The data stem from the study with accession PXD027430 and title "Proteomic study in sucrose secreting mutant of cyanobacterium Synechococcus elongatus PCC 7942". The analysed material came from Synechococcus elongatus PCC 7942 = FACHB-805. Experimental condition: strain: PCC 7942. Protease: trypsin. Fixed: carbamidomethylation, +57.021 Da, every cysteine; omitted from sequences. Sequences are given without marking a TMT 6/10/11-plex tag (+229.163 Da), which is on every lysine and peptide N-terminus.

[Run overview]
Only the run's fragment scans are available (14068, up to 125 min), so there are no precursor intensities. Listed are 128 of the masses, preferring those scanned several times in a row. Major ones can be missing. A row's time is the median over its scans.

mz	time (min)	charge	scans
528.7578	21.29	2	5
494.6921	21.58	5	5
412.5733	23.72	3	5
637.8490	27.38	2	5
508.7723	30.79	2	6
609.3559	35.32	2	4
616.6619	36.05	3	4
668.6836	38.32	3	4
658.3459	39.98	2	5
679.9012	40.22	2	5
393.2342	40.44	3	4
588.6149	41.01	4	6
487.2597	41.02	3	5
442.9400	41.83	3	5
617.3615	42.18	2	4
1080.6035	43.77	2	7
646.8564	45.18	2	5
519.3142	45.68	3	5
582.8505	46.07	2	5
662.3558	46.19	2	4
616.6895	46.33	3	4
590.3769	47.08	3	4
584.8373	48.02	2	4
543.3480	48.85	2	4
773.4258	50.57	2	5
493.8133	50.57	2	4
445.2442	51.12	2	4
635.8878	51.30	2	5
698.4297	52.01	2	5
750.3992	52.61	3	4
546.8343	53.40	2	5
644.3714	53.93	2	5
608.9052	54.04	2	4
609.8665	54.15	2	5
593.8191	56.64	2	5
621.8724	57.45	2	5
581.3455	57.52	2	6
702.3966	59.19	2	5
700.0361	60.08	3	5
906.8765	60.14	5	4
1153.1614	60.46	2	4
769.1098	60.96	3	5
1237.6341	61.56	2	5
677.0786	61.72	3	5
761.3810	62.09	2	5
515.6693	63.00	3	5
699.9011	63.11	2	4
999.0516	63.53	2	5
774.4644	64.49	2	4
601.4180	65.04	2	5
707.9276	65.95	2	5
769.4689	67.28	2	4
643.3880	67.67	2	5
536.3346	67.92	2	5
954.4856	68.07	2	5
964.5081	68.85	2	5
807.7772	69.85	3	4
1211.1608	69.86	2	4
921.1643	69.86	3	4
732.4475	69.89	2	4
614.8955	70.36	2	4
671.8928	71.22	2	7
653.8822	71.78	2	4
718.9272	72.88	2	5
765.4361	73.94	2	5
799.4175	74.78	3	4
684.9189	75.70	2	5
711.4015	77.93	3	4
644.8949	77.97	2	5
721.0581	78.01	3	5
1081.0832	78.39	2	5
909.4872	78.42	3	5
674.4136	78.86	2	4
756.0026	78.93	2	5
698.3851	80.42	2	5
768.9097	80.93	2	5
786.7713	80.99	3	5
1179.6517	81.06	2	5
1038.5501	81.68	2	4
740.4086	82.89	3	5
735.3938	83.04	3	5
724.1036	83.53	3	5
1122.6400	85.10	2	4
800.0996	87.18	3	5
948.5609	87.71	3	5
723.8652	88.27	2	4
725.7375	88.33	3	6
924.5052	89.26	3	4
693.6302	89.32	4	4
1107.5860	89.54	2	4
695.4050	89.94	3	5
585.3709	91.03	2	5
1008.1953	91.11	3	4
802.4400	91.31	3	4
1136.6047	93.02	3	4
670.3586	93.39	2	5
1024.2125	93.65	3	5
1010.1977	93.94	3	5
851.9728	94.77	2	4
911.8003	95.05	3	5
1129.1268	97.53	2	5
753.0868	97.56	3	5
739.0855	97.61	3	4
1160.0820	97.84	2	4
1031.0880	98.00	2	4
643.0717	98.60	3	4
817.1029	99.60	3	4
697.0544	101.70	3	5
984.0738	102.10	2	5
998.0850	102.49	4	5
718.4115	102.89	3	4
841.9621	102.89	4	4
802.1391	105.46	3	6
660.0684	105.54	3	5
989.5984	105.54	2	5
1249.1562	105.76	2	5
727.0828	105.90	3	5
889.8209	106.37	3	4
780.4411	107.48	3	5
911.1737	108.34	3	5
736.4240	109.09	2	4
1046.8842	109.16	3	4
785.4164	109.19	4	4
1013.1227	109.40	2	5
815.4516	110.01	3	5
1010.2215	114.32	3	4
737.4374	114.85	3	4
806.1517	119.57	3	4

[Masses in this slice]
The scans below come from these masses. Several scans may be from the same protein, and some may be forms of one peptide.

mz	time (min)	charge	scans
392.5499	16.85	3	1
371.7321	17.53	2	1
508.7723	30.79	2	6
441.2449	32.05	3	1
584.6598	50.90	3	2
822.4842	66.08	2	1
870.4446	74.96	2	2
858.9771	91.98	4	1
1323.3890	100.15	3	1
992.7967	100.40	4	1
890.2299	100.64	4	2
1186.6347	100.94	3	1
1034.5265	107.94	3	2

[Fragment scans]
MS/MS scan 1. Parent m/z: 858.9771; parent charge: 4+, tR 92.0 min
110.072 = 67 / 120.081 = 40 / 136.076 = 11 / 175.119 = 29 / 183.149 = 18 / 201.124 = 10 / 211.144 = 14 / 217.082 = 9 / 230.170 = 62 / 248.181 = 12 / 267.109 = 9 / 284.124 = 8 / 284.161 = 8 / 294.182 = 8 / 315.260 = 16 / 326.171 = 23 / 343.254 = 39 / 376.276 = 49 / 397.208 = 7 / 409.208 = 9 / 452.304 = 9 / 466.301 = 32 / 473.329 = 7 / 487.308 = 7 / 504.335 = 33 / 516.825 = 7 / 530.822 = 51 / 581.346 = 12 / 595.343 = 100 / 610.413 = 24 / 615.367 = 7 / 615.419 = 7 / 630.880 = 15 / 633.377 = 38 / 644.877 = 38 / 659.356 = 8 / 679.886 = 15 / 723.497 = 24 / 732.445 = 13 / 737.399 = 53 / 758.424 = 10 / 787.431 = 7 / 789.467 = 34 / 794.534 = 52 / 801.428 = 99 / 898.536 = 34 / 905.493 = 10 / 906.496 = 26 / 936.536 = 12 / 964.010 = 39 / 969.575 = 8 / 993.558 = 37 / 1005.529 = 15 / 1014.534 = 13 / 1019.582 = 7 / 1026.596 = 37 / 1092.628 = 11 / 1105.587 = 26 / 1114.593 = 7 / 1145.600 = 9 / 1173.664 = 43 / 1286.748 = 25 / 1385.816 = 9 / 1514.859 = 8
Peak labels:
801.428,b12(2+)
230.170,cleaved tag
737.399,b11(2+)
376.276,y1
120.081,imm. F
343.254,b1
964.010,b15(2+)
633.377,y3
993.558,y7
789.467,y5
504.335,y2
1105.587,b18-H2O(2+)
906.496,b14(2+)
326.171,internal PLD
183.149,internal PL-CO
315.260,a1
1005.529,b16-H2O(2+)
679.886,b10(2+)
211.144,internal PL
732.445,y4
1014.534,b16(2+)
936.536,y6
1092.628,y8
136.076,imm. Y
201.124,internal LS
217.082,internal DT
487.308,y2-NH3
1114.593,b18(2+)
615.367,y3-H2O
Candidate: ILNYVRPASDDQPLDTLSLVGFGVEQK - almost certain, 99%
From: Chromophore lyase CpcS/CpeS (cpcS, Q31P22)
Probably mixed in: LPGLIAHEEVIFGAPGEILTLR, 3+, precursor 858.83. Ions: y1 175.119, b4 610.413, y5 615.419, b5 723.497, b6 794.534, y8 898.536, y9 969.575, y10 1026.596, y11 1173.664, y12 1286.748, y13 1385.816, y14 1514.859

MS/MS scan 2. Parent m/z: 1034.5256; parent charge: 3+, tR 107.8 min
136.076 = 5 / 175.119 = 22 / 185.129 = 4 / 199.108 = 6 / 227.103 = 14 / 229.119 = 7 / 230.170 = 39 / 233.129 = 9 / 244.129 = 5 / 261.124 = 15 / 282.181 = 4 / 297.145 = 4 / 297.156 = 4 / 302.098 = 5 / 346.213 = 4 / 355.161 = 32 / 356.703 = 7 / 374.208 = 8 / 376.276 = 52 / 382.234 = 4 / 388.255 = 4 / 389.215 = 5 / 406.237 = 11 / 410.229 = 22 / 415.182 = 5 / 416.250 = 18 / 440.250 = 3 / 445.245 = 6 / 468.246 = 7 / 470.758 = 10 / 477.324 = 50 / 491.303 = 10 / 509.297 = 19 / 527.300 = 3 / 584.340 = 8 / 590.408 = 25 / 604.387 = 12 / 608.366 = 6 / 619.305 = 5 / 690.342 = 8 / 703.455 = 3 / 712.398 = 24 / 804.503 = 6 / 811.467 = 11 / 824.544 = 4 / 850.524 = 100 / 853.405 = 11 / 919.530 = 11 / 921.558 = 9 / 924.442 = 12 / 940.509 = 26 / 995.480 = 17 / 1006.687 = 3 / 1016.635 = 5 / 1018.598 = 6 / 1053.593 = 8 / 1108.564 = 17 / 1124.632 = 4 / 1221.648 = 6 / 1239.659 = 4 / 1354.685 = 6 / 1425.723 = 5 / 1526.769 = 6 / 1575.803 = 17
Peak labels:
230.170,cleaved tag
355.161,internal PEQ
940.509,b6
712.398,b4
175.119,y1
416.250,b1
995.480,y9
1575.803,y14
1108.564,y10
924.442,y8
811.467,b5
853.405,y7
690.342,y6
584.340,b3
1053.593,b7
468.246,internal PEQI
1526.769,b12
1221.648,y11
1354.685,b10
389.215,y3
302.098,internal ADD
619.305,y5
415.182,internal LADD
136.076,imm. Y
1425.723,b11
1124.632,b8
1239.659,b9
388.255,a1
297.156,internal PAQ
Candidate: WPAQVELADDATPEQILAAYATEVDR - almost certain, 99%
From: Acireductone dioxygenase (mtnD, Q31QM9)

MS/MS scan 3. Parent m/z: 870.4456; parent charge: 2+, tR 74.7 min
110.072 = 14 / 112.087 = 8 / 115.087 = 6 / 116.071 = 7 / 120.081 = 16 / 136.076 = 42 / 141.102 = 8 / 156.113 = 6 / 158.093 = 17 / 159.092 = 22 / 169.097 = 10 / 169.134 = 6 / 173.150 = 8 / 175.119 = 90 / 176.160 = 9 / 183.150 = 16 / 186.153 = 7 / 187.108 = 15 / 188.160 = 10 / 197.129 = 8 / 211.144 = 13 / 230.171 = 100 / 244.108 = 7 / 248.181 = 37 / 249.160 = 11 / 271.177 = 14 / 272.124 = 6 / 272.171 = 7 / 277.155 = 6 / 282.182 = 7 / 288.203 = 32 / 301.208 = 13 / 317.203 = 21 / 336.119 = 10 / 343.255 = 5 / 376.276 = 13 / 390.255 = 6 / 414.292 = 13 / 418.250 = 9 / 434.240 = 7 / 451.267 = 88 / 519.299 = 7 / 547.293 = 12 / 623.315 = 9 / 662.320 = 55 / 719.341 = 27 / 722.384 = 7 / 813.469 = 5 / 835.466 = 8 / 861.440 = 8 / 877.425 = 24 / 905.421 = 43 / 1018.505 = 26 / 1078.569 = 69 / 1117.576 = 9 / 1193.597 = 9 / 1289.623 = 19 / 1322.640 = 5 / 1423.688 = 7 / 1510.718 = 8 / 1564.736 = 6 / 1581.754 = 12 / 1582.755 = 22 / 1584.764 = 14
Peak labels:
230.171,cleaved tag
175.119,y1
451.267,y3
1078.569,y9
662.320,b4
905.421,b6
136.076,imm. Y
288.203,y2
719.341,b5
1018.505,b7
877.425,a6
159.092,imm. W
317.203,b1
1289.623,b10
158.093,y1-NH3
271.177,y2-NH3
547.293,b3
249.160,internal YL-CO
336.119,internal GDY
1117.576,b8
418.250,b2
1193.597,y10
623.315,y5
835.466,y7
112.087,imm. R-NH3
861.440,p-H2O(2+)
1423.688,y12
519.299,a3
434.240,y3-NH3
722.384,y6
244.108,internal GW
272.124,internal VGD
277.155,internal YL
390.255,a2
1322.640,y11
Candidate: STEDGWLVGDYLR - almost certain, 99%
From: Chromophore lyase CpcS/CpeS (cpcS, Q31P22)

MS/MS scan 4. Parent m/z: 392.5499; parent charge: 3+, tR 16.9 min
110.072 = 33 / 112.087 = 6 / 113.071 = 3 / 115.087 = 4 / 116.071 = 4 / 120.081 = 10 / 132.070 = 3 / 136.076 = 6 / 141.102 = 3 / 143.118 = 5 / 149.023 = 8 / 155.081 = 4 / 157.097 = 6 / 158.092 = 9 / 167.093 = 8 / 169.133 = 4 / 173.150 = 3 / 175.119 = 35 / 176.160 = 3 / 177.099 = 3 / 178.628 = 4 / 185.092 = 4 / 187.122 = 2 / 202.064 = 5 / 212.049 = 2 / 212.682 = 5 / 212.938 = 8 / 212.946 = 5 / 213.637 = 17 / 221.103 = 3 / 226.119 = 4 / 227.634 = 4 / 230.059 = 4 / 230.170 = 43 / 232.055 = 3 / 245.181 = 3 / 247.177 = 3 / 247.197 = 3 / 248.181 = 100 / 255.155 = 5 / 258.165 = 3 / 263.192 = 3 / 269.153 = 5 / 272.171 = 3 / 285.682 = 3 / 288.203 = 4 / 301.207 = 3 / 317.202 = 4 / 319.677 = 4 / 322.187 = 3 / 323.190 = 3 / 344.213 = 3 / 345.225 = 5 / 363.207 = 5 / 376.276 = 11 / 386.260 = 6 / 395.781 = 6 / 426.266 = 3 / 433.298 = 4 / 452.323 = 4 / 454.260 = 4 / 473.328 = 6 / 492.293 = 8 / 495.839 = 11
Peak labels:
230.170,cleaved tag
175.119,y1
110.072,imm. H
120.081,imm. F
158.092,y1-NH3
492.293,y4
112.087,imm. R-NH3
269.153,b3-H2O(2+)
345.225,y3
317.202,b1
454.260,b2
227.634,b2(2+)
426.266,a2
Candidate: SHTEFAVR - highly likely, 95%
From: Chromophore lyase CpcS/CpeS (cpcS, Q31P22)

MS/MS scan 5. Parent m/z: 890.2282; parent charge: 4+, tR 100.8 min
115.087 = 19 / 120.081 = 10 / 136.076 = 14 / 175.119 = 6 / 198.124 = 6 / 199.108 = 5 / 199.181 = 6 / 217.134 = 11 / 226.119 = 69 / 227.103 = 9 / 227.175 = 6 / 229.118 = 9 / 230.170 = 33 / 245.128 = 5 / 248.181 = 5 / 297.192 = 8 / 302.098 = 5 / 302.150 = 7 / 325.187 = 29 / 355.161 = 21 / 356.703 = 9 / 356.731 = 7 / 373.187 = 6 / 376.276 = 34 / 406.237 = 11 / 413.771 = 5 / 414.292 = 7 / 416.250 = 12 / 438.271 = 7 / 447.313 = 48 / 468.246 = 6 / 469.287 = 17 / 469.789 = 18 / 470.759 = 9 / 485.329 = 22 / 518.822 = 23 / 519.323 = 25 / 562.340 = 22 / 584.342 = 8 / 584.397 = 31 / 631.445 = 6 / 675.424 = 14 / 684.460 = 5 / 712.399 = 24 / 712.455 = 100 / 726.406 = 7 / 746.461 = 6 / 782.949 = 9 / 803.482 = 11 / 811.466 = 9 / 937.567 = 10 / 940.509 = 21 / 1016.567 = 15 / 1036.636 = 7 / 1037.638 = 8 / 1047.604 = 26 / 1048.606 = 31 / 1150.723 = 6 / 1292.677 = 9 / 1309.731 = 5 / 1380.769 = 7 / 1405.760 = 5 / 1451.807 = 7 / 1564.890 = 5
Against scan 2, this peptide measures about 456.33 Da heavier. Recurring here: scan 2's b1, b3, b4, b5 and b6. Shifted by that mass: that scan's y1 to 631.445 (y3 here), y7 to 1309.731 (y9 here), y8 to 1380.769 (y10 here), y9 to 1451.807 (y11 here), y10 to 1564.890 (y12 here).
Peak labels:
376.276,y1
230.170,cleaved tag
712.399,b4
940.509,b6
1016.567,y16(2+)
136.076,imm. Y
416.250,b1
811.466,b5
782.949,y12(2+)
584.342,b3
1451.807,y11
726.406,y11(2+)
1380.769,y10
631.445,y3
1309.731,y9
1564.890,y12
Candidate: WPAQVELADDATPEQILAAYATEVDRVK - highly likely, 90%
From: Acireductone dioxygenase (mtnD, Q31QM9)
Probably mixed in: ALAVQPQVLLLDEPFGALDAK, 3+, precursor 889.52. Ions: b2 414.292, y2 447.313, b3 485.329, y3 562.340, b4 584.397, y4 675.424, b5 712.455, y5 746.461, y6 803.482, b7 937.567, b8 1036.636, y8 1047.604

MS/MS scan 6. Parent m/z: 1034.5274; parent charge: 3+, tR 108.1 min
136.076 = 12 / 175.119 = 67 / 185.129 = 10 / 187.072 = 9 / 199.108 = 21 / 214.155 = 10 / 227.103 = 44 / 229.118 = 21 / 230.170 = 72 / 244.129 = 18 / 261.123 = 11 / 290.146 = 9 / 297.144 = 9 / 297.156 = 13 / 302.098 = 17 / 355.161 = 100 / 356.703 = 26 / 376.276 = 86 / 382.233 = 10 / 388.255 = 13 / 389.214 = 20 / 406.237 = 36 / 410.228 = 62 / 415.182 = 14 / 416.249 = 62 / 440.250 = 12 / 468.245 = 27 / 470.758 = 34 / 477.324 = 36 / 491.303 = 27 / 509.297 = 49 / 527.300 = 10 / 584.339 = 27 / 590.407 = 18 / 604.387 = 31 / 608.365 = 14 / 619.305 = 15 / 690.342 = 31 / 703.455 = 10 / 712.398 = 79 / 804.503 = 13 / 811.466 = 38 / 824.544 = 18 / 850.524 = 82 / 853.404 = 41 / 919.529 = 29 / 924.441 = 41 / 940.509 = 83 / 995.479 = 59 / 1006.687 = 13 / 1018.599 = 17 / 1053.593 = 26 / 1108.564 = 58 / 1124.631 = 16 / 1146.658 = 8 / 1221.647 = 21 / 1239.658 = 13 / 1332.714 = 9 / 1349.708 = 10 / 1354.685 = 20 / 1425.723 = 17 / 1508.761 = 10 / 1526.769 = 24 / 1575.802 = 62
The same precursor as scan 2 and at about the same time. The peaks in common include that scan's y5, y6, y7, y8, y9, y10, y11 and y14.
Peak labels:
355.161,internal PEQ
940.509,b6
712.398,b4
230.170,cleaved tag
175.119,y1
416.249,b1
1575.802,y14
995.479,y9
1108.564,y10
227.103,internal PE
924.441,y8
853.404,y7
811.466,b5
690.342,y6
468.245,internal PEQI
584.339,b3
1053.593,b7
1526.769,b12
199.108,internal TP
229.118,internal VE
1221.647,y11
1354.685,b10
389.214,y3
1425.723,b11
302.098,internal ADD
1124.631,b8
619.305,y5
415.182,internal LADD
388.255,a1
1239.658,b9
297.156,internal PAQ
136.076,imm. Y
1508.761,b12-H2O
1349.708,y12
185.129,internal LA
187.072,internal AD
290.146,y2
Candidate: WPAQVELADDATPEQILAAYATEVDR - almost certain, 99%
From: Acireductone dioxygenase (mtnD, Q31QM9)

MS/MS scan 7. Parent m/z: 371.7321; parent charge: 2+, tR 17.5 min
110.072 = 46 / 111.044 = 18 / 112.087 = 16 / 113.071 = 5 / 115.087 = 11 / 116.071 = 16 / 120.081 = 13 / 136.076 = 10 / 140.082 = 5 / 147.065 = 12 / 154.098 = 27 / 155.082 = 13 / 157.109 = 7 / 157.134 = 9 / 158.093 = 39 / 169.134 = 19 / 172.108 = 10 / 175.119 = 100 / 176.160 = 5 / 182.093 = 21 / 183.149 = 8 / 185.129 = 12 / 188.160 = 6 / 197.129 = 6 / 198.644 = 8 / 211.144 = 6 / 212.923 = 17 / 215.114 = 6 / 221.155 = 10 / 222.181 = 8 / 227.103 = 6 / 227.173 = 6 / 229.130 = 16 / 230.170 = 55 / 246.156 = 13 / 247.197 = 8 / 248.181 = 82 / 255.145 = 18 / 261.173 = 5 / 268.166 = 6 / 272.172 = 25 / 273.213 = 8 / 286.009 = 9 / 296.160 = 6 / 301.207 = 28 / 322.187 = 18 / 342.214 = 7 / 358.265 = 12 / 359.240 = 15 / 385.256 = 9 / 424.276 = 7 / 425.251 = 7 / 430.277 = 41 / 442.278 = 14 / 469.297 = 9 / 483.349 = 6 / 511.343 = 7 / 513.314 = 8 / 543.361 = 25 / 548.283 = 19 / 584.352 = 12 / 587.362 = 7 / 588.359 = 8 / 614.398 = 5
Peak labels: no ion series assigned
Candidate: no reliable match

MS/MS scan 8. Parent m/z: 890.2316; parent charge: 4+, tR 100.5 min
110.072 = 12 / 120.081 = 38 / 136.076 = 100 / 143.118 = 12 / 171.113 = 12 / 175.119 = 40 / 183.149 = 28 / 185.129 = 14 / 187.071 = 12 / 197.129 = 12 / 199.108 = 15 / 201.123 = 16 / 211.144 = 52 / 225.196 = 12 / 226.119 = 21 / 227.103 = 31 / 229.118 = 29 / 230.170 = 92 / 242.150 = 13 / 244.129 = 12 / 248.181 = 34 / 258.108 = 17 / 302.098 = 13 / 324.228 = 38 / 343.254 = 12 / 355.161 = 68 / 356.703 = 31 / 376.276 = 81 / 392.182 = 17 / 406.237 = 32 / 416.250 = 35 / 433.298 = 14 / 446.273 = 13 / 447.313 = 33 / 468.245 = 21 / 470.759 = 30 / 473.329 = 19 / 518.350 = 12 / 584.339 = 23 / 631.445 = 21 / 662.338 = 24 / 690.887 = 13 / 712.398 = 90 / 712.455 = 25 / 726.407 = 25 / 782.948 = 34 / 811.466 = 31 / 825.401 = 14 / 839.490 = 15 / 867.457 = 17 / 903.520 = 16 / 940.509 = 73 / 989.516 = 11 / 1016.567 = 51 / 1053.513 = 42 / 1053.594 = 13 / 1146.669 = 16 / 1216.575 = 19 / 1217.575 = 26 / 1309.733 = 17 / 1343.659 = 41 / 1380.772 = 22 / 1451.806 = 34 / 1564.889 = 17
The same precursor as scan 5 and at about the same time. Recurring here: that scan's y3, y9, y10, y11, y11(2+), y12, y12(2+) and y16(2+).
Peak labels:
136.076,imm. Y
230.170,cleaved tag
712.398,b4
376.276,y1
940.509,b6
355.161,internal PEQ
1016.567,y16(2+)
416.250,b1
782.948,y12(2+)
1451.806,y11
811.466,b5
726.407,y11(2+)
584.339,b3
1380.772,y10
468.245,internal PEQI
631.445,y3
1564.889,y12
1309.733,y9
1146.669,y8
903.520,y14(2+)
839.490,y13(2+)
302.098,internal ADD
1053.594,b7
690.887,y10(2+)
Candidate: WPAQVELADDATPEQILAAYATEVDRVK - almost certain, 99%
From: Acireductone dioxygenase (mtnD, Q31QM9)

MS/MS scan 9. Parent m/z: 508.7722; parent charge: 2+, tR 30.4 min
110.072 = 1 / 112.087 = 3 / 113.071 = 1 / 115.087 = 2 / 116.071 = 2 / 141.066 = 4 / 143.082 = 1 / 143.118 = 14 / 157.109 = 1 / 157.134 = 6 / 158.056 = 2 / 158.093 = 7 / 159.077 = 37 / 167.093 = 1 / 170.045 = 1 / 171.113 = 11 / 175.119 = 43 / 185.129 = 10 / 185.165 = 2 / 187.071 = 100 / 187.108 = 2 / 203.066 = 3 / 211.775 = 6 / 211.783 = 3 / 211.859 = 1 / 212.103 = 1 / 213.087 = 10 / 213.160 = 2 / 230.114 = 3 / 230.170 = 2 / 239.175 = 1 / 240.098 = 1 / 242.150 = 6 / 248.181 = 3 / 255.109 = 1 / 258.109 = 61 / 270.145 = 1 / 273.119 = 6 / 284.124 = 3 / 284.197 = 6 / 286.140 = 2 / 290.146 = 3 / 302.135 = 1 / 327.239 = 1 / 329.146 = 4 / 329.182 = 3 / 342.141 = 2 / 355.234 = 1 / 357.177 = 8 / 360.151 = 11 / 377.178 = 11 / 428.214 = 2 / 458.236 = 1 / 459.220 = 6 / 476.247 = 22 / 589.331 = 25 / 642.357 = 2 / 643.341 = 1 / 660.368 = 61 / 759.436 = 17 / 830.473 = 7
Peak labels: no ion series assigned
Candidate: unassigned

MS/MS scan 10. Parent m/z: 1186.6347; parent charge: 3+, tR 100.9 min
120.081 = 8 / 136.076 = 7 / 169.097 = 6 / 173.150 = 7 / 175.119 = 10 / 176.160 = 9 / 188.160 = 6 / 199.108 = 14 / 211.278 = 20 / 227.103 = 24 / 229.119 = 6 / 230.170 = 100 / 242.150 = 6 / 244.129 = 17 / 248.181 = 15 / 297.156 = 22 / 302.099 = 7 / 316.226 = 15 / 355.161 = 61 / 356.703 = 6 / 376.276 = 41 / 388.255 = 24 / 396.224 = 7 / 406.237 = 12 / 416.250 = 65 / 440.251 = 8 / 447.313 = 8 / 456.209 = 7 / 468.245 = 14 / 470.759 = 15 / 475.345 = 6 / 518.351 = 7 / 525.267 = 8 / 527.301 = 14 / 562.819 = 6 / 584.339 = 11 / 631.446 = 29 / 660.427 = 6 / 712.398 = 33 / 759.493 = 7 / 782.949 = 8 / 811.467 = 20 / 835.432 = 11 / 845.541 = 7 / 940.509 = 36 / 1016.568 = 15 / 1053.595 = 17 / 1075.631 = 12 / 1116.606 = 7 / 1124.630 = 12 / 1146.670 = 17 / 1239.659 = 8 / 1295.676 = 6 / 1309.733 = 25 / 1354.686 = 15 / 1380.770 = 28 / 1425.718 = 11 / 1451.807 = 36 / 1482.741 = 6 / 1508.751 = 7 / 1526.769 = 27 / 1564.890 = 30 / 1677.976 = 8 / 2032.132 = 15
Same neutral mass as scan 5, at another charge and at about the same time. Shared peaks include that scan's y1, y3, y9, y10, y11, y12, y12(2+) and y16(2+).
Peak labels:
230.170,cleaved tag
416.250,b1
355.161,internal PEQ
376.276,y1
1451.807,y11
940.509,b6
712.398,b4
1564.890,y12
631.446,y3
1380.770,y10
1526.769,b12
1309.733,y9
388.255,a1
227.103,internal PE
297.156,internal PAQ
811.467,b5
1146.670,y8
1053.595,b7
1354.686,b10
2032.132,y16
316.226,y3(2+)
1016.568,y16(2+)
468.245,internal PEQI
199.108,internal TP
1075.631,y7
1124.630,b8
584.339,b3
1425.718,b11
525.267,internal PAQVE
1239.659,b9
1677.976,y13
782.949,y12(2+)
845.541,y5
396.224,internal PAQV
136.076,imm. Y
302.099,internal ADD
1508.751,b12-H2O
456.209,internal TPEQ
229.119,internal VE
169.097,internal PA
475.345,y2
242.150,internal QI
Candidate: WPAQVELADDATPEQILAAYATEVDRVK - almost certain, 99%
From: Acireductone dioxygenase (mtnD, Q31QM9)

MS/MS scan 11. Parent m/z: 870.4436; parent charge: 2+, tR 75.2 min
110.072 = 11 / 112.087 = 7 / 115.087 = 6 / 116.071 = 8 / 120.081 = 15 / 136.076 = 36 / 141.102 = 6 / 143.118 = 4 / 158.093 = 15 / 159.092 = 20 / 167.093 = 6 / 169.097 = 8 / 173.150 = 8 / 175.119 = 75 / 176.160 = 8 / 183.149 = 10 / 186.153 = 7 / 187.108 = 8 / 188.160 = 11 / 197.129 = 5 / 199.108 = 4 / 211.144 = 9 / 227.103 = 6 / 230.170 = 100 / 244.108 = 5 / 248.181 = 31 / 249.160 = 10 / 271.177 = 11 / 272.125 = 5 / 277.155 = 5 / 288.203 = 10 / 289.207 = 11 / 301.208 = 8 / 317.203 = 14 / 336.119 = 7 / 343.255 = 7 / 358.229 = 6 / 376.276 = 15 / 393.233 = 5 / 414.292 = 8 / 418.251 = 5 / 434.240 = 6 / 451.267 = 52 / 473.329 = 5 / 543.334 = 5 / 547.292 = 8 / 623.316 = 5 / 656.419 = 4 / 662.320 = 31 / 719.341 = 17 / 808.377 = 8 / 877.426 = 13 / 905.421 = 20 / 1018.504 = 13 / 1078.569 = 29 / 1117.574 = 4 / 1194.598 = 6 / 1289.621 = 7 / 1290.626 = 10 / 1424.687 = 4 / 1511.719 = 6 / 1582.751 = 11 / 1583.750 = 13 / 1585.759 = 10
The same precursor as scan 3 and at about the same time. Recurring here: scan 3's b7, b8, b10, y1, y2, y3, y5 and y9.
Peak labels:
230.170,cleaved tag
175.119,y1
451.267,y3
136.076,imm. Y
662.320,b4
1078.569,y9
905.421,b6
159.092,imm. W
719.341,b5
158.093,y1-NH3
317.203,b1
1018.504,b7
877.426,a6
271.177,y2-NH3
289.207,a1
1290.626,b10 M+1
288.203,y2
249.160,internal YL-CO
547.292,b3
112.087,imm. R-NH3
336.119,internal GDY
1289.621,b10
434.240,y3-NH3
623.316,y5
418.251,b2
277.155,internal YL
272.125,internal VGD
244.108,internal GW
1117.574,b8
Candidate: STEDGWLVGDYLR - almost certain, 99%
From: Chromophore lyase CpcS/CpeS (cpcS, Q31P22)

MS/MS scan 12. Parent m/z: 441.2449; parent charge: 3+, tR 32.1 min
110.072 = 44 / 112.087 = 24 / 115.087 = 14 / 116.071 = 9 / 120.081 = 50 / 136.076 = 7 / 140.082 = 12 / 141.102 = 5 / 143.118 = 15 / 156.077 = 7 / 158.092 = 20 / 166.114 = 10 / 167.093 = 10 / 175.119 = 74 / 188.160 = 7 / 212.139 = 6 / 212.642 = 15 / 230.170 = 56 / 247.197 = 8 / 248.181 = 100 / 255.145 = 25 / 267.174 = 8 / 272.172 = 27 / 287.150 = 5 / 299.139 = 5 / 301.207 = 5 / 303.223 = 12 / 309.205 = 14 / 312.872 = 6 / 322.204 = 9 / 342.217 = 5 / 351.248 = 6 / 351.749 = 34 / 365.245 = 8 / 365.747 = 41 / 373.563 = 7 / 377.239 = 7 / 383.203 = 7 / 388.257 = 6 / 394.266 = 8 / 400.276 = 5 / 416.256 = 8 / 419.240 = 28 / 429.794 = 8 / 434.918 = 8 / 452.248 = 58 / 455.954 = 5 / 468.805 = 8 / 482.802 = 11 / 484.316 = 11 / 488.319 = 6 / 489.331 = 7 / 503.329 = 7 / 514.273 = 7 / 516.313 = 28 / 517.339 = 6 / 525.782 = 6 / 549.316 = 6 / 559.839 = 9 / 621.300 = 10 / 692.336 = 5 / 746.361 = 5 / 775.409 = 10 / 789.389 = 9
Peak labels:
175.119,y1
452.248,b6(2+)
230.170,cleaved tag
120.081,imm. F
419.240,y3
516.313,b2-NH3
272.172,y2
255.145,y2-NH3
112.087,imm. R-NH3
158.092,y1-NH3
621.300,y5
789.389,y7
267.174,b2(2+)
377.239,b1
525.782,b7(2+)
692.336,y6
342.217,b4-H2O(2+)
Candidate: FRPASDFPR - almost certain, 99%
From: Uncharacterized protein (Synpcc7942_1304, Q31NN5)

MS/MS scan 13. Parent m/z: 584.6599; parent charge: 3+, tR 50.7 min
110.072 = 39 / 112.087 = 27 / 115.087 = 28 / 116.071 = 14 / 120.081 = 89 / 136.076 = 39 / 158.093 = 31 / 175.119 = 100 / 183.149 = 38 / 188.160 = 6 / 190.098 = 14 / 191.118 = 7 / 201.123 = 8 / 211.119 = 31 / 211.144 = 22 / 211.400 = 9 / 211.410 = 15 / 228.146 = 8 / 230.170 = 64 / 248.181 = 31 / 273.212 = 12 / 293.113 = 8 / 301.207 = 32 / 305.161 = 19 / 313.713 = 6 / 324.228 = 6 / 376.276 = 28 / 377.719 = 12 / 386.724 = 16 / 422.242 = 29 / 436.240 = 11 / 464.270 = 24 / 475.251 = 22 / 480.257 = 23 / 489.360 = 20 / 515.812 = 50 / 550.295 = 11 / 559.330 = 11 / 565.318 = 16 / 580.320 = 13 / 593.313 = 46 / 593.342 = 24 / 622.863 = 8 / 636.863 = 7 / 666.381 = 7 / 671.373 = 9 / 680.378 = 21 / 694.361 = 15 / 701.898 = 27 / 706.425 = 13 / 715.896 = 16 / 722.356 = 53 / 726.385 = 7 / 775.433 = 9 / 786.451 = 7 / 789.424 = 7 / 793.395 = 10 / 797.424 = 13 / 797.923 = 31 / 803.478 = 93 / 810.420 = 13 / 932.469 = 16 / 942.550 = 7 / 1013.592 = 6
Peak labels:
175.119,y1
803.478,y7
120.081,imm. F
230.170,cleaved tag
722.356,b4
515.812,y9(2+)
593.313,b3
136.076,imm. Y
183.149,internal PI-CO
301.207,b1
158.093,y1-NH3
112.087,imm. R-NH3
593.342,y5
464.270,b2
480.257,y4
475.251,b6(2+)
211.144,internal PI
680.378,b10(2+)
305.161,y2-NH3
715.896,b11(2+)
565.318,a3
932.469,b6-NH3
694.361,a4
706.425,y6
580.320,b8(2+)
273.212,a1
793.395,b5
671.373,b10-H2O(2+)
201.123,internal IS
293.113,internal YE
228.146,internal AR
726.385,y12(2+)
789.424,b12(2+)
636.863,b9(2+)
786.451,y7-NH3
942.550,y8-NH3
324.228,internal PII
1013.592,y9-NH3
Candidate: AYEEARPIISAFR - almost certain, 99%
From: Chromophore lyase CpcS/CpeS (cpcS, Q31P22)

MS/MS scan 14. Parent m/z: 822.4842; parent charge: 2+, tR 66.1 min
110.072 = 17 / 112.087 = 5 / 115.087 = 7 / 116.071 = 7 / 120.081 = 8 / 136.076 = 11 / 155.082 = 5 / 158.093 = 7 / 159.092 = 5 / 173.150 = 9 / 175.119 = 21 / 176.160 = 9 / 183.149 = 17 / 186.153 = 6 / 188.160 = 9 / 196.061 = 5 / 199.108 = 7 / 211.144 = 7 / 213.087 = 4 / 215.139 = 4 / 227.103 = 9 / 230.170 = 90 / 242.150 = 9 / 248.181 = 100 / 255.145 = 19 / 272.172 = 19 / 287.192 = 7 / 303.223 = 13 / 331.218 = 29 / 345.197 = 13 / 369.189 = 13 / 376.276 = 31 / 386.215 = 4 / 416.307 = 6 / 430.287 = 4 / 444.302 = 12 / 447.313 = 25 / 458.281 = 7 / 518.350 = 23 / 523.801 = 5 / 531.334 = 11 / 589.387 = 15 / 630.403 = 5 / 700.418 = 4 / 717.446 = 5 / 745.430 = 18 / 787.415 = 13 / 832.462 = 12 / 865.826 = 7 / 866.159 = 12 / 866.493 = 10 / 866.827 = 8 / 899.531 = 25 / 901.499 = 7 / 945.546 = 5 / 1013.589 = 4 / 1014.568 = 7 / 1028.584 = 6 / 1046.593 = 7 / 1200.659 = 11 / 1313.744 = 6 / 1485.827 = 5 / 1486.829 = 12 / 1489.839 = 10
Peak labels:
230.170,cleaved tag
331.218,b1
899.531,y8
175.119,y1
255.145,y2-NH3
272.172,y2
745.430,b5
303.223,a1
369.189,y3-NH3
832.462,b6
444.302,b2
1200.659,y11
531.334,b3
1046.593,b8
158.093,y1-NH3
1313.744,y12
1028.584,b8-H2O
416.307,a2
945.546,b7
630.403,b4
112.087,imm. R-NH3
386.215,y3
Candidate: TISVDSITLVNPR - almost certain, 99%
From: Chromophore lyase CpcS/CpeS (cpcS, Q31P22)

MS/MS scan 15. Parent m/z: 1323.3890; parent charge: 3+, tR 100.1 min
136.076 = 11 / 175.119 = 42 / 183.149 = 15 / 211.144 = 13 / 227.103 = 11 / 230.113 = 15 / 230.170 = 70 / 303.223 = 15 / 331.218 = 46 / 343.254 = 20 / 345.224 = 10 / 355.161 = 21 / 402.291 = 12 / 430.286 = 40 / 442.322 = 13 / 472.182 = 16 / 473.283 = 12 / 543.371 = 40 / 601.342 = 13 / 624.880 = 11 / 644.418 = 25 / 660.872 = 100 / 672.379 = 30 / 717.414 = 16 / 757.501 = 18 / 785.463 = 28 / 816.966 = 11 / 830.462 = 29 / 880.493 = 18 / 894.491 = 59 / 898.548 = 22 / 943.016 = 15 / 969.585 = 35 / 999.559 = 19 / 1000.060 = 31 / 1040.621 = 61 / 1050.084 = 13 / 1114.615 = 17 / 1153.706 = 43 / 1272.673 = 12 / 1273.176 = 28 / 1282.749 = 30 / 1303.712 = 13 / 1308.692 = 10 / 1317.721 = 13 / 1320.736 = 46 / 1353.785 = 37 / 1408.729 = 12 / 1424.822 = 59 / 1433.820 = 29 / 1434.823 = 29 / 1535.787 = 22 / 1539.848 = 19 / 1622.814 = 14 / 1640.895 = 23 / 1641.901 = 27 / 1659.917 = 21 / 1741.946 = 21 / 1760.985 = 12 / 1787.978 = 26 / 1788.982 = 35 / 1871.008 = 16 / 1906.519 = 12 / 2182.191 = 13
Peak labels:
660.872,b9(2+)
230.170,cleaved tag
1040.621,y10
1424.822,y14
894.491,b13(2+)
331.218,b1
1320.736,b9
1153.706,y11
175.119,y1
430.286,b2
543.371,b3
1353.785,y13
969.585,y9
1788.982,b13 M+1
1000.060,b15(2+) M+1
672.379,y6
1282.749,y12
1433.820,b10
1434.823,b10 M+1
830.462,b12(2+)
1273.176,b20(2+) M+1
785.463,y7
1641.901,b12-H2O
1787.978,b13
644.418,b4
1640.895,y16
898.548,y8
355.161,internal PEQ
1741.946,y17
1659.917,b12
1539.848,y15
999.559,b15(2+)
757.501,b5
717.414,b10(2+)
183.149,internal LP-CO
303.223,a1
943.016,b14(2+)
230.113,internal TQ
211.144,internal LP
1303.712,b9-NH3
601.342,y5
1317.721,p-NH3(3+)
1050.084,b16(2+)
402.291,a2
1272.673,b20(2+)
473.283,y4
227.103,internal PE
136.076,imm. Y
345.224,y3
Candidate: TVLTIYREDLPEQPLTQTTDAAEIAALLAQQGLR - almost certain, 99%
From: Acireductone dioxygenase (mtnD, Q31QM9)

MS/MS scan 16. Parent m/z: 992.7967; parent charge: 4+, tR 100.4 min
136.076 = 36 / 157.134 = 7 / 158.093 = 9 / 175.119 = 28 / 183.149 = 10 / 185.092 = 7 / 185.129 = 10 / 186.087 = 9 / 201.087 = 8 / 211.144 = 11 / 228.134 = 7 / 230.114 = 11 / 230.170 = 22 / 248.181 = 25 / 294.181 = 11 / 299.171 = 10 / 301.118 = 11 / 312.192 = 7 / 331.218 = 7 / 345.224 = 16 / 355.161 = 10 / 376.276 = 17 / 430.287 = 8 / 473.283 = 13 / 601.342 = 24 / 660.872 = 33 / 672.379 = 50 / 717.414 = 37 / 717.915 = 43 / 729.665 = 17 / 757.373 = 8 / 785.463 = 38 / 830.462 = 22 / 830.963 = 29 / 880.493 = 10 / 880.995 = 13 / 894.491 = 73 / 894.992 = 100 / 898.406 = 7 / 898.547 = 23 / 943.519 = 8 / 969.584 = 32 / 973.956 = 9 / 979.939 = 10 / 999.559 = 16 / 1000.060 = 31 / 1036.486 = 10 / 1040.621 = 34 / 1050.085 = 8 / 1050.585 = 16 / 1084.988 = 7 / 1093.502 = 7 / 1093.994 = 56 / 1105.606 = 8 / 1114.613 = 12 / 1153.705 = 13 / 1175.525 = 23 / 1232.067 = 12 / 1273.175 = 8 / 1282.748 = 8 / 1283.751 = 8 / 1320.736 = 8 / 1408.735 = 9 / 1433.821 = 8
The same neutral mass as scan 15, in a different charge state and at about the same time. Recurring here: scan 15's y5, y6, y7, y8, y9, y10, y11 and y12.
Peak labels:
894.992,b13(2+) M+1
894.491,b13(2+)
672.379,y6
717.915,b10(2+) M+1
785.463,y7
717.414,b10(2+)
136.076,imm. Y
1040.621,y10
660.872,b9(2+)
969.584,y9
1000.060,b15(2+) M+1
830.963,b12(2+) M+1
175.119,y1
601.342,y5
898.547,y8
230.170,cleaved tag
830.462,b12(2+)
345.224,y3
999.559,b15(2+)
1050.585,b16(2+) M+1
1153.705,y11
473.283,y4
230.114,internal TQ
211.144,internal LP
294.181,internal PLT-H2O
183.149,internal LP-CO
299.171,internal QGL
185.129,internal IA
355.161,internal PEQ
186.087,internal QG
158.093,y1-NH3
1433.821,b10
201.087,internal AE
1050.085,b16(2+)
1283.751,y12 M+1
1320.736,b9
430.287,b2
1282.748,y12
1105.606,b17-NH3(2+)
157.134,internal IA-CO
312.192,internal PLT
331.218,b1
Candidate: TVLTIYREDLPEQPLTQTTDAAEIAALLAQQGLR - almost certain, 99%
From: Acireductone dioxygenase (mtnD, Q31QM9)

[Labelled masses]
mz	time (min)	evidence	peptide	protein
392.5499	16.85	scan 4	SHTEFAVR	cpcS
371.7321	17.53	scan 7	not assigned	-
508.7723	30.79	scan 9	not assigned	-
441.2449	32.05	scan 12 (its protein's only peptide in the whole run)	FRPASDFPR	Uncharacterized protein (Q31NN5) (rests on one peptide)
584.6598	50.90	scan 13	AYEEARPIISAFR	cpcS
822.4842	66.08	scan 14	TISVDSITLVNPR	cpcS
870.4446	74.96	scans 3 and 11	STEDGWLVGDYLR	cpcS
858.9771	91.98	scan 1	ILNYVRPASDDQPLDTLSLVGFGVEQK	cpcS
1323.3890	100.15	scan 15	TVLTIYREDLPEQPLTQTTDAAEIAALLAQQGLR	mtnD
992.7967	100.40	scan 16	TVLTIYREDLPEQPLTQTTDAAEIAALLAQQGLR	mtnD
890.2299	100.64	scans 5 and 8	WPAQVELADDATPEQILAAYATEVDRVK	mtnD
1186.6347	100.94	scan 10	WPAQVELADDATPEQILAAYATEVDRVK	mtnD
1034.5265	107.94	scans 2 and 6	WPAQVELADDATPEQILAAYATEVDR	mtnD

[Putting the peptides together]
- Scans 1, 3, 4, 11, 13 and 14: 5 peptides of Chromophore lyase CpcS/CpeS (cpcS, Q31P22). These scans cover residues 34-41, 95-107, 110-122, 139-151 and 157-183 of its 185 residues.
- Scans 2, 5, 6, 8, 10, 15 and 16: 3 peptides of Acireductone dioxygenase (mtnD, Q31QM9). These scans cover residues 2-35 and 39-66 of its 198 residues.